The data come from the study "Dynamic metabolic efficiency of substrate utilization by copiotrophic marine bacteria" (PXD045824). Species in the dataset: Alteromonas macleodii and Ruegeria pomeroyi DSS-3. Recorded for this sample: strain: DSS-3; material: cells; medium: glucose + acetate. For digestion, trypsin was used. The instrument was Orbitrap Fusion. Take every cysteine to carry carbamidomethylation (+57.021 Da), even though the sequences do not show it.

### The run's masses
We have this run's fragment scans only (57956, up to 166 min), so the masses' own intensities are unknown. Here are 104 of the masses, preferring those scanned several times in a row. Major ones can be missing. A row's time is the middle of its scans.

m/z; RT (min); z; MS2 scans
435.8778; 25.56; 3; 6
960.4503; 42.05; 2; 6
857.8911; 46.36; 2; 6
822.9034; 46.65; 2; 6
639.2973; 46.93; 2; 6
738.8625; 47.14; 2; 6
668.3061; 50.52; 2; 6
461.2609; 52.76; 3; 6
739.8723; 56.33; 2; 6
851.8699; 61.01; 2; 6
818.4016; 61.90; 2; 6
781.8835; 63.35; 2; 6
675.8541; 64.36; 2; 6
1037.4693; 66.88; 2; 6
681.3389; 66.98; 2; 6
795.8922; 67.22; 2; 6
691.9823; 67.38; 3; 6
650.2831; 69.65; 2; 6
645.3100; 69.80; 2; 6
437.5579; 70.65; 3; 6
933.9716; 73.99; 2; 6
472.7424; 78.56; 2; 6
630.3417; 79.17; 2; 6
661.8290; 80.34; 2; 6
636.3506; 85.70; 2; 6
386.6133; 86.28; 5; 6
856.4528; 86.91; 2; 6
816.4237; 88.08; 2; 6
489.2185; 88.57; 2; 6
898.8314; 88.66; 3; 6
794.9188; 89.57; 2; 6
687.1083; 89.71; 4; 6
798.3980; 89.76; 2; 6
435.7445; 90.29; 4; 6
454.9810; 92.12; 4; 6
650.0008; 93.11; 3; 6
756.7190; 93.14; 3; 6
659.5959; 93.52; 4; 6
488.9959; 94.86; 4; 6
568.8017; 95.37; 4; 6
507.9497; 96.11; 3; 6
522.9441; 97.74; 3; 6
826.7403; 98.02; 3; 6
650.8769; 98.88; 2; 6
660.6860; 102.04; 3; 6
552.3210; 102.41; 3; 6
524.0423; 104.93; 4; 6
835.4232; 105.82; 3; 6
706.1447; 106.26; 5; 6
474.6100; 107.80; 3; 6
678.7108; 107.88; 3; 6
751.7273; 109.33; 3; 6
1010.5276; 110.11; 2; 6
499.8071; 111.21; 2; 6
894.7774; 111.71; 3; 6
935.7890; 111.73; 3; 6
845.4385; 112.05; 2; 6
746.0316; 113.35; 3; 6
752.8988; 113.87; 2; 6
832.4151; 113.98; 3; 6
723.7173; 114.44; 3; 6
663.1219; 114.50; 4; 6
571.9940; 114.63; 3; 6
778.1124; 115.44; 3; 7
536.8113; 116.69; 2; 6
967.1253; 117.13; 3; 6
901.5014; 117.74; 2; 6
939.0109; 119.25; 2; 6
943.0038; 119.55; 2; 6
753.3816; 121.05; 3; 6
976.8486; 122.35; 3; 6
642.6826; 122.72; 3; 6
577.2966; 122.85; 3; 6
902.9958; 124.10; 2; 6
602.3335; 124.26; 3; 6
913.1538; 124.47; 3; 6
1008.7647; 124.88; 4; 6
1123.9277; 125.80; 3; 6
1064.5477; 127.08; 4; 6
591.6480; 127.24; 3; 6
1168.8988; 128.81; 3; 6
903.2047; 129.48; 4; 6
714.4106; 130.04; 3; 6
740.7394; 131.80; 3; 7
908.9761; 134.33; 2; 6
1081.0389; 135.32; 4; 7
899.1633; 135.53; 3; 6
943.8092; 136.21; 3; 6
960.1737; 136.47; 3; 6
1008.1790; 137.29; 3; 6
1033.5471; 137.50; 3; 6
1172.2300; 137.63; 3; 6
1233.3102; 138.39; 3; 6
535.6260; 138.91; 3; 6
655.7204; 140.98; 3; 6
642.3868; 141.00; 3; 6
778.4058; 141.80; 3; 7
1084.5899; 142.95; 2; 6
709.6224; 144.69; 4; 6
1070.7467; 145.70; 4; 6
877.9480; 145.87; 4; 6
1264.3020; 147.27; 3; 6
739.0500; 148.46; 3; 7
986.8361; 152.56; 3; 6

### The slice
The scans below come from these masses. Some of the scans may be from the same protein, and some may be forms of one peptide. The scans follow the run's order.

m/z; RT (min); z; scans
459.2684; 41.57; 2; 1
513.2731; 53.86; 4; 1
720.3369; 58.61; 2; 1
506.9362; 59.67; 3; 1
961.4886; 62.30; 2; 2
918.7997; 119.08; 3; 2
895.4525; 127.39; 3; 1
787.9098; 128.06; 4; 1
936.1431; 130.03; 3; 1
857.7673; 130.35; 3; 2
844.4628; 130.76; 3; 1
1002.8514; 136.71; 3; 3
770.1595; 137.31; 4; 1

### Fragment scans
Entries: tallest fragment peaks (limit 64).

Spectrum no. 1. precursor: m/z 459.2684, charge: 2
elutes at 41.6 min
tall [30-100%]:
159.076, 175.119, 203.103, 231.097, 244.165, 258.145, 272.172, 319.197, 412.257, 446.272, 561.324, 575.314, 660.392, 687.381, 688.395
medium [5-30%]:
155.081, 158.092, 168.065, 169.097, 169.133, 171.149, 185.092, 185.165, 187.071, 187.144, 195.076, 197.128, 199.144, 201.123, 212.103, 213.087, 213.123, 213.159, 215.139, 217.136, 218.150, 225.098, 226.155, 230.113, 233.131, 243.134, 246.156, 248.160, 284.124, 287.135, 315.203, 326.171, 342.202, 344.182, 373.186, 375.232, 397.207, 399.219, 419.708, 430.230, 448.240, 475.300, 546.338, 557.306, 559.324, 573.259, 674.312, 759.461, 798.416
Annotated peaks: 218.15 is y2, 319.20 is y3, 448.24 is y4, 561.32 is y5, 660.39 is y6, 759.46 is y7, 159.08 is b2, 258.15 is b3, 201.12 is y2-NH3, 430.23 is y4-H2O, 326.17 is internal-IET-H2O, 342.20 is internal-VIE, 344.18 is internal-IET
Top candidate: SAVVIETAK (high)
From: Methyltransferase (SPO2108, Q5LRL7)
Apparently also in the isolation window: TQGAFPAPK (2+, m/z 458.75): 230.11 is b2, 244.17 is y2, 287.14 is b3, 315.20 is y3, 412.26 is y4, 559.32 is y5, 687.38 is y7

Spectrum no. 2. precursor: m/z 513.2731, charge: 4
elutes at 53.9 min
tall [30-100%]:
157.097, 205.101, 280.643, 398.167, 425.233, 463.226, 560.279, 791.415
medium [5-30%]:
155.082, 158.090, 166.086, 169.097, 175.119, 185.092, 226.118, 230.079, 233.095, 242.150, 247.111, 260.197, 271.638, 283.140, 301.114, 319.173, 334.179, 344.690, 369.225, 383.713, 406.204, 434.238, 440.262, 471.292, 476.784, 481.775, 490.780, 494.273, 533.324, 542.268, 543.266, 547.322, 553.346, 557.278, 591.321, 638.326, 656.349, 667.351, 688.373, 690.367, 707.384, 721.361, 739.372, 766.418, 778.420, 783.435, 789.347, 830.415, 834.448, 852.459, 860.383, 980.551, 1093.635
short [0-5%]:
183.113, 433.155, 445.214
Annotated peaks: 175.12 is y1, 319.17 is y3, 406.20 is y4, 463.23 is y5, 560.28 is y6, 280.64 is y6^2, 789.35 is y9, 860.38 is y10, 667.35 is b7, 334.18 is b7^2, 766.42 is b8, 383.71 is b8^2, 434.24 is b9^2, 980.55 is b10, 490.78 is b10^2, 1093.64 is b11, 547.32 is b11^2, 158.09 is y1-NH3, 445.21 is y5-H2O, 542.27 is y6-H2O, 271.64 is y6-H2O^2, 425.23 is b9-H2O^2, 481.78 is b10-H2O^2, 155.08 is internal-PG, 169.10 is internal-PA, 226.12 is internal-PAG, 230.08 is internal-GGD, 283.14 is internal-PAGG, 301.11 is internal-AGGD, 398.17 is internal-PAGGD
Top candidate: KTGATAHVTLIPAGGDPGSGSR (high)
From: Lipoprotein (HW564_13470, A0A850LIV9)

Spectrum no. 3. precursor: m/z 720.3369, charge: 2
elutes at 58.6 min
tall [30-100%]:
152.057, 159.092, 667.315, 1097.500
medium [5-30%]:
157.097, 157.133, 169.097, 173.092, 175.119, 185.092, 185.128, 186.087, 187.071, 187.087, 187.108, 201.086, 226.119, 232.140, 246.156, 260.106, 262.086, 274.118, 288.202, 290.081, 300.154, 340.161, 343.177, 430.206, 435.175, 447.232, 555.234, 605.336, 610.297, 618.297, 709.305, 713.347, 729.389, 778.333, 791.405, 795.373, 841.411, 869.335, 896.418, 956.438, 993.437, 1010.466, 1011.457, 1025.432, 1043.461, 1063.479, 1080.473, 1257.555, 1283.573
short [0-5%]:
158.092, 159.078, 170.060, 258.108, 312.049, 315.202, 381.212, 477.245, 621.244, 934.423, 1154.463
Annotated peaks: 175.12 is y1, 246.16 is y2, 447.23 is y4, 610.30 is y5, 667.32 is y6, 795.37 is y7, 896.42 is y8, 1010.47 is y9, 1097.50 is y10, 1283.57 is y11, 157.10 is b2, 343.18 is b3, 430.21 is b4, 993.44 is b9, 1080.47 is b10, 158.09 is y1-NH3, 186.09 is internal-QG, 274.12 is internal-WS, 159.09 is W immonium
Top candidate: GVWSNTQGYSNAR (high)
From: N-acetyltaurine ABC transporter, periplasmic binding protein (naaA, Q5LVP0)

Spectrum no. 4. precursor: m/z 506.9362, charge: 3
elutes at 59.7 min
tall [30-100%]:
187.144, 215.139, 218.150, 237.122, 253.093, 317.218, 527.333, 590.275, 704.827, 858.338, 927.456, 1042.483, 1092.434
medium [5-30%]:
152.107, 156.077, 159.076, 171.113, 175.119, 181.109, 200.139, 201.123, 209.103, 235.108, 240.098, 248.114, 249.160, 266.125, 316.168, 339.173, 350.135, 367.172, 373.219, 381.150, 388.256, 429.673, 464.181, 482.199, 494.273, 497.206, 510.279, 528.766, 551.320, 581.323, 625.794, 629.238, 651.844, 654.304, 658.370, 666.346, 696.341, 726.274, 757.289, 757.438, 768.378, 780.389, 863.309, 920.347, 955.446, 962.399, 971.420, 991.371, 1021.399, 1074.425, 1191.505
Annotated peaks: no assignments
Top candidate: no peptide assigned
Seems to contain ions of: ITGAHDFNDYAVAK (3+, m/z 507.92): 215.14 is b2, 218.15 is y2, 317.22 is y3, 388.26 is y4, 551.32 is y5, 666.35 is y6, 780.39 is y7, 927.46 is y8, 971.42 is b9, 1042.48 is y9

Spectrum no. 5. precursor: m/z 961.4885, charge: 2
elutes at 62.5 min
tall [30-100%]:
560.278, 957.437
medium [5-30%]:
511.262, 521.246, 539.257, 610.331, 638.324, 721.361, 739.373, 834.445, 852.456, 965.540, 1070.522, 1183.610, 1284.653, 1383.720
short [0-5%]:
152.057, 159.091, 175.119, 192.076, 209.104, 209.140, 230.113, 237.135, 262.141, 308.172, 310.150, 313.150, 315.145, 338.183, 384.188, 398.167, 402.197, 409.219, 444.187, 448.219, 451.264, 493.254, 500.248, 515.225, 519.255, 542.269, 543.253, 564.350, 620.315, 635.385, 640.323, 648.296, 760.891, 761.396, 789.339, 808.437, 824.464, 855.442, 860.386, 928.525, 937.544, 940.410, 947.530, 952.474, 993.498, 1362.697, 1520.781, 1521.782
Relative to scan 2, the neutral mass is about 128.10 Da lighter. The peaks in common include that scan's y1, y6 and y10. Moved by the same mass: scan 2's b7 to 539.26 (b6 here), b8 to 638.32 (b7 here), b10 to 852.46 (b9 here), b11 to 965.54 (b10 here).
Annotated peaks: 175.12 is y1, 560.28 is y6, 860.39 is y10, 957.44 is y11, 1070.52 is y12, 1183.61 is y13, 1284.65 is y14, 1383.72 is y15, 1520.78 is y16, 760.89 is y16^2, 230.11 is b3, 402.20 is b5, 539.26 is b6, 638.32 is b7, 739.37 is b8, 852.46 is b9, 965.54 is b10, 1362.70 is b15, 542.27 is y6-H2O, 543.25 is y6-NH3, 940.41 is y11-NH3, 313.15 is b4-H2O, 384.19 is b5-H2O, 521.25 is b6-H2O, 620.32 is b7-H2O, 721.36 is b8-H2O, 834.45 is b9-H2O, 947.53 is b10-H2O, 511.26 is a6, 610.33 is a7, 824.46 is a9, 937.54 is a10, 209.10 is internal-AH, 209.14 is internal-HV-CO, 237.14 is internal-HV, 308.17 is internal-AHV, 310.15 is internal-TAH, 338.18 is internal-HVT, 398.17 is internal-PAGGD, 409.22 is internal-TAHV, 451.26 is internal-HVTL, 761.40 is y16^2 13C, 1521.78 is y16 13C
Top candidate: TGATAHVTLIPAGGDPGSGSR (high)
From: Lipoprotein (HW564_13470, A0A850LIV9)

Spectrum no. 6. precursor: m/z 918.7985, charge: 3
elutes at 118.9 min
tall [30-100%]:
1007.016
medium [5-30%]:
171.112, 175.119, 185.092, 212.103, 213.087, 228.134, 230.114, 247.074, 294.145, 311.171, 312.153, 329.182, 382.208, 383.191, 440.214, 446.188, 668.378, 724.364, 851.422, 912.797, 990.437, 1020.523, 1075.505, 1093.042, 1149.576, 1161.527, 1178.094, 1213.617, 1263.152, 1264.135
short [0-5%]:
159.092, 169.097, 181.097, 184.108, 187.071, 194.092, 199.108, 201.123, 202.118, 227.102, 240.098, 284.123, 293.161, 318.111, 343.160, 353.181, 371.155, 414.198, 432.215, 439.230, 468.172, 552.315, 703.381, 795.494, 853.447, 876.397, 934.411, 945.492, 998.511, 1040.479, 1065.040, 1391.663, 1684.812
Annotated peaks: 175.12 is y1, 432.22 is y3, 945.49 is y8, 1391.66 is y11, 851.42 is y14^2, 1007.02 is y17^2, 1093.04 is y19^2, 1149.58 is y20^2, 1178.09 is y21^2, 1213.62 is y22^2, 1263.15 is y23^2, 230.11 is b2, 329.18 is b3, 1684.81 is y14-NH3, 998.51 is y17-NH3^2, 212.10 is b2-H2O, 213.09 is b2-NH3, 311.17 is b3-H2O, 312.15 is b3-NH3, 382.21 is b4-H2O, 383.19 is b4-NH3, 439.23 is b5-H2O, 440.21 is b5-NH3, 552.32 is b6-H2O, 724.36 is b8-H2O, 202.12 is a2, 912.80 is p-H2O^3, 171.11 is internal-VA, 181.10 is internal-PT-H2O, 199.11 is internal-PT, 201.12 is internal-TV, 228.13 is internal-VAG, 343.16 is internal-GLGD, 371.16 is internal-GDPT, 159.09 is W immonium
Top candidate: QTVAGLGDPTIPGRWMETALVEQER (fairly high)
From: Lipoprotein (HW564_13470, A0A850LIV9)

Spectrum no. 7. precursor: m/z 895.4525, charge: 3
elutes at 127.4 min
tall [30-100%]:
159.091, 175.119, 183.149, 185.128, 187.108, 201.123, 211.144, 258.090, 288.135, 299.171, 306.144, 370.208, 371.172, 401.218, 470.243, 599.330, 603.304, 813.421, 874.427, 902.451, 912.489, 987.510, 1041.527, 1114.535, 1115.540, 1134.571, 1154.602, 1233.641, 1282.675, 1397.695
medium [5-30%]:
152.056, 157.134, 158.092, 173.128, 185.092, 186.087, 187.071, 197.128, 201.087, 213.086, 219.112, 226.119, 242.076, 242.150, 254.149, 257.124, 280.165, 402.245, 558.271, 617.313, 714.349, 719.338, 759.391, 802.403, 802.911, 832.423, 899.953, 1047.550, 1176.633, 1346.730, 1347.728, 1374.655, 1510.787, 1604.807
Annotated peaks: no assignments
Top candidate: unidentified
Seems to contain ions of: FASLIDADSGQAIDGAIEVVDSHTVR (3+, m/z 896.12): 175.12 is y1, 219.11 is b2, 306.14 is b3, 599.33 is y5, 714.35 is y6, 813.42 is y7, 912.49 is y8, 1041.53 is y9, 1282.68 is y12, 1397.70 is y13, 1510.79 is y14

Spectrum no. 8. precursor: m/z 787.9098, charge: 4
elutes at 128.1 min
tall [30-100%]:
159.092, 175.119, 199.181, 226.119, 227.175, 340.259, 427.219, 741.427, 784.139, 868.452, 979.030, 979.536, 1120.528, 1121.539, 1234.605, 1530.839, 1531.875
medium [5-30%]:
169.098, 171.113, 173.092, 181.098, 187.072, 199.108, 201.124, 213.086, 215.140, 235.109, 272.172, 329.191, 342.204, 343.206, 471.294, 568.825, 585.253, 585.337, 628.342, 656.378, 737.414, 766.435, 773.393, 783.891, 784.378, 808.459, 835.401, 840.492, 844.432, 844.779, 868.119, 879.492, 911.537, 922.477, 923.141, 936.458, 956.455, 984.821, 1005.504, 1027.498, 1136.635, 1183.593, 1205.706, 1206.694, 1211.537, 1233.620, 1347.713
Annotated peaks: 737.41 is y6, 808.46 is y7, 879.49 is y8, 1205.71 is y12, 1530.84 is y15, 979.03 is y19^2, 773.39 is b7, 936.46 is b8, 979.54 is y19^2 13C
Top candidate: VDKLMDAYQQPTLDPDIAAALAAYVAEKK (fairly high)
From: Methyltransferase (SPO2108, Q5LRL7)

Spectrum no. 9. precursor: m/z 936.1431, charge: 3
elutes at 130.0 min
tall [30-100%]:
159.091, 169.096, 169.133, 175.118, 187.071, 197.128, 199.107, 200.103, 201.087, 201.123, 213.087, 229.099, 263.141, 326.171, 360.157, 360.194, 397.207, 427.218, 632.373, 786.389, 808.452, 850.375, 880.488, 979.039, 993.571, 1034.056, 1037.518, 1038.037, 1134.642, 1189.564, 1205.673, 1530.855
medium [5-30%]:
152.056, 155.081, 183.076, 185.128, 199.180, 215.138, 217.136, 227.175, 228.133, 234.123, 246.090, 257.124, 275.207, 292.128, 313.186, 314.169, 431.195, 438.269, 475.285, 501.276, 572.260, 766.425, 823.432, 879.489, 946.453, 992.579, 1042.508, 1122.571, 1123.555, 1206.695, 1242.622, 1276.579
Relative to scan 8, the neutral mass is about 342.20 Da lighter. Shared peaks include that scan's y7, y8, y15 and y19^2. Shifted by that mass: that scan's b7 to 431.20 (b4 here).
Annotated peaks: 275.21 is y2, 475.29 is y4, 808.45 is y7, 879.49 is y8, 992.58 is y9, 1134.64 is y11, 1205.67 is y12, 1530.86 is y15, 823.43 is y16^2, 979.04 is y19^2, 360.16 is b3, 431.20 is b4, 850.38 is b7, 1276.58 is b11, 1034.06 is y20-H2O^2, 217.14 is a2, 326.17 is internal-LDP, 397.21 is internal-PDIA, 427.22 is internal-PTLD
Top candidate: LMDAYQQPTLDPDIAAALAAYVAEKK (fairly high)
From: Methyltransferase (SPO2108, Q5LRL7)

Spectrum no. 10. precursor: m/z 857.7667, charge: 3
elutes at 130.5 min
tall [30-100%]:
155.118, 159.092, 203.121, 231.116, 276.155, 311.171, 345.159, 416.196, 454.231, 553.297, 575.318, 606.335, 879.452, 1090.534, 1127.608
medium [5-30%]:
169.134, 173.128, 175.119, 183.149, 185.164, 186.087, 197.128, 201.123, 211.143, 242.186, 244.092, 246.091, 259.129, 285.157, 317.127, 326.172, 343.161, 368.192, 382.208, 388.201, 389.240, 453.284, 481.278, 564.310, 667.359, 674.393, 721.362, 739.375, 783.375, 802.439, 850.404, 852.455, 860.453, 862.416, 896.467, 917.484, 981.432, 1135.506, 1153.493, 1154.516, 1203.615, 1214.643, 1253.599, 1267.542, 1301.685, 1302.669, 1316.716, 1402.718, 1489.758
Annotated peaks: 276.16 is y2, 389.24 is y3, 575.32 is y4, 674.39 is y5, 802.44 is y6, 917.48 is y7, 1127.61 is y9, 564.31 is y9^2, 1214.64 is y10, 1301.69 is y11, 1402.72 is y12, 1489.76 is y13, 231.12 is b2, 345.16 is b3, 416.20 is b4, 783.38 is b8, 896.47 is b9, 259.13 is y2-NH3, 1253.60 is b12-NH3, 1203.62 is b22-H2O^2, 203.12 is a2, 388.20 is a4, 169.13 is internal-PV-CO, 183.15 is internal-PL-CO, 186.09 is internal-NA, 197.13 is internal-PV, 211.14 is internal-PL, 242.19 is internal-LK, 244.09 is internal-DQ, 246.09 is internal-MN, 285.16 is internal-NGI, 311.17 is internal-PVN, 317.13 is internal-MNA, 326.17 is internal-PLD, 343.16 is internal-DQV, 368.19 is internal-PVNG, 382.21 is internal-NAPV, 454.23 is internal-PLDQ, 481.28 is internal-PVNGI, 553.30 is internal-PLDQV, 667.36 is internal-PVNGIW, 739.38 is internal-PLDQVW, 159.09 is W immonium
Top candidate: VMNAPVNGIWSTSSPLDQVWLKE (high)
From: N-acetyltaurine ABC transporter, periplasmic binding protein (naaA, Q5LVP0)
Apparently also in the isolation window: VIDGFMAQTGDVANGDMEDGFNIR (3+, m/z 858.05): 175.12 is y1, 606.34 is y5, 721.36 is y6, 850.40 is y7, 862.42 is b8, 1135.51 is b11, 1153.49 is y10, 1267.54 is y11

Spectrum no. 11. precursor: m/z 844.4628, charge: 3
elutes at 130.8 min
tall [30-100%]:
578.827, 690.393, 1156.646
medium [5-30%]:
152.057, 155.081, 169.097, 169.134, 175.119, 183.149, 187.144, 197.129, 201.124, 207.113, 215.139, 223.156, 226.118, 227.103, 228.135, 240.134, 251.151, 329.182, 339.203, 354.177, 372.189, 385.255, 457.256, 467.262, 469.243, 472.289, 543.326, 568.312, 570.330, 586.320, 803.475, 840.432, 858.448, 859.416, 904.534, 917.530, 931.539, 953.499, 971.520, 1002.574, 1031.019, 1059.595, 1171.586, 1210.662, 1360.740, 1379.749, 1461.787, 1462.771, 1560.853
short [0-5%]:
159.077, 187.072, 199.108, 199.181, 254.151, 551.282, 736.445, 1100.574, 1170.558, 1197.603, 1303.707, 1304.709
Annotated peaks: 175.12 is y1, 385.26 is y3, 472.29 is y4, 543.33 is y5, 690.39 is y6, 803.48 is y7, 931.54 is y8, 1002.57 is y9, 1059.60 is y10, 1156.65 is y11, 578.83 is y11^2, 1303.71 is y12, 1360.74 is y13, 1461.79 is y14, 1560.85 is y15, 215.14 is b2, 329.18 is b3, 586.32 is b6, 971.52 is b10, 228.14 is y4-NH3^2, 197.13 is b2-H2O, 469.24 is b5-H2O, 568.31 is b6-H2O, 953.50 is b10-H2O, 187.14 is a2, 155.08 is internal-PG, 159.08 is internal-SA, 201.12 is internal-VT, 226.12 is internal-PGA, 354.18 is internal-PGAQ, 372.19 is internal-NSAV, 467.26 is internal-PGAQL, 1304.71 is y12 13C
Top candidate: TLNSAVQSGIVTGFPGAQLFASPLR (fairly high)
From: N-acetyltaurine ABC transporter, periplasmic binding protein (naaA, Q5LVP0)

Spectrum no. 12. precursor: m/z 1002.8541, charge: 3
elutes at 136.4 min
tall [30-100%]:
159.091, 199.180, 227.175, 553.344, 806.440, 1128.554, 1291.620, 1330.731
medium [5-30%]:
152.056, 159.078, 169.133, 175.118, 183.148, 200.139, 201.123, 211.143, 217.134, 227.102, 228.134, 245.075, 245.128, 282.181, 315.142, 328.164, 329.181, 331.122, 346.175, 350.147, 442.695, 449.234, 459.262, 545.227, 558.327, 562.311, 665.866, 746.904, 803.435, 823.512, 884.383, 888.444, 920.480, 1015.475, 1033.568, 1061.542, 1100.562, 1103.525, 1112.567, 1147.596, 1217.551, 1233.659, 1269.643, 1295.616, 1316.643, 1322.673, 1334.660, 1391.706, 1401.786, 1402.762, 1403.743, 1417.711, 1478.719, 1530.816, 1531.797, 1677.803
Annotated peaks: no assignments
Top candidate: no confident match

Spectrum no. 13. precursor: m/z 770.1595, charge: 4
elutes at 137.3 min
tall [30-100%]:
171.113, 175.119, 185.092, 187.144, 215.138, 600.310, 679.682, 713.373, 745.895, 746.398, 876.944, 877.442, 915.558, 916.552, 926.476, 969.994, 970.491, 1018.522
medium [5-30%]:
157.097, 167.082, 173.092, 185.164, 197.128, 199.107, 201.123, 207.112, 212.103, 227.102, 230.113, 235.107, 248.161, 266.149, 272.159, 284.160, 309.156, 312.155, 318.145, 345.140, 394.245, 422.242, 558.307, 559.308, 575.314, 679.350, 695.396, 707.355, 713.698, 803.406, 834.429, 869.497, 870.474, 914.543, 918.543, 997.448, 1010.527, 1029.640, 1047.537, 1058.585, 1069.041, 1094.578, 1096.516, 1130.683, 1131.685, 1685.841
Annotated peaks: no assignments
Top candidate: no confident match

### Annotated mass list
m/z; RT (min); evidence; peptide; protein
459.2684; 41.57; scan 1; SAVVIETAK; Methyltransferase (Q5LRL7)
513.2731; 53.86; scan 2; KTGATAHVTLIPAGGDPGSGSR; Lipoprotein (A0A850LIV9)
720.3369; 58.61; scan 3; GVWSNTQGYSNAR; naaA
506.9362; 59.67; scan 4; unlabelled; -
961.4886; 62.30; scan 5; TGATAHVTLIPAGGDPGSGSR; Lipoprotein (A0A850LIV9)
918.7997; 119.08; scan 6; QTVAGLGDPTIPGRWMETALVEQER; Lipoprotein (A0A850LIV9)
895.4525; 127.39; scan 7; unlabelled; -
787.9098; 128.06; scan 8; VDKLMDAYQQPTLDPDIAAALAAYVAEKK; Methyltransferase (Q5LRL7)
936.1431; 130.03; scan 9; LMDAYQQPTLDPDIAAALAAYVAEKK; Methyltransferase (Q5LRL7)
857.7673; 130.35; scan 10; VMNAPVNGIWSTSSPLDQVWLKE; naaA
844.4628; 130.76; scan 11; TLNSAVQSGIVTGFPGAQLFASPLR; naaA
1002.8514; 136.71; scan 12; unlabelled; -
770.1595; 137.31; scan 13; unlabelled; -

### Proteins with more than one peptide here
- Scans 1, 8 and 9: 3 peptides of Methyltransferase (SPO2108, Q5LRL7). These scans cover residues 23-31 and 478-506 of its 514 residues.
- Scans 2, 5 and 6: 3 peptides of Lipoprotein (HW564_13470, A0A850LIV9). These scans cover residues 76-100 and 108-129 of its 153 residues.
- Scans 3, 10 and 11: 3 peptides of N-acetyltaurine ABC transporter, periplasmic binding protein (naaA, Q5LVP0). These scans cover residues 44-68, 440-452 and 502-524 of its 524 residues.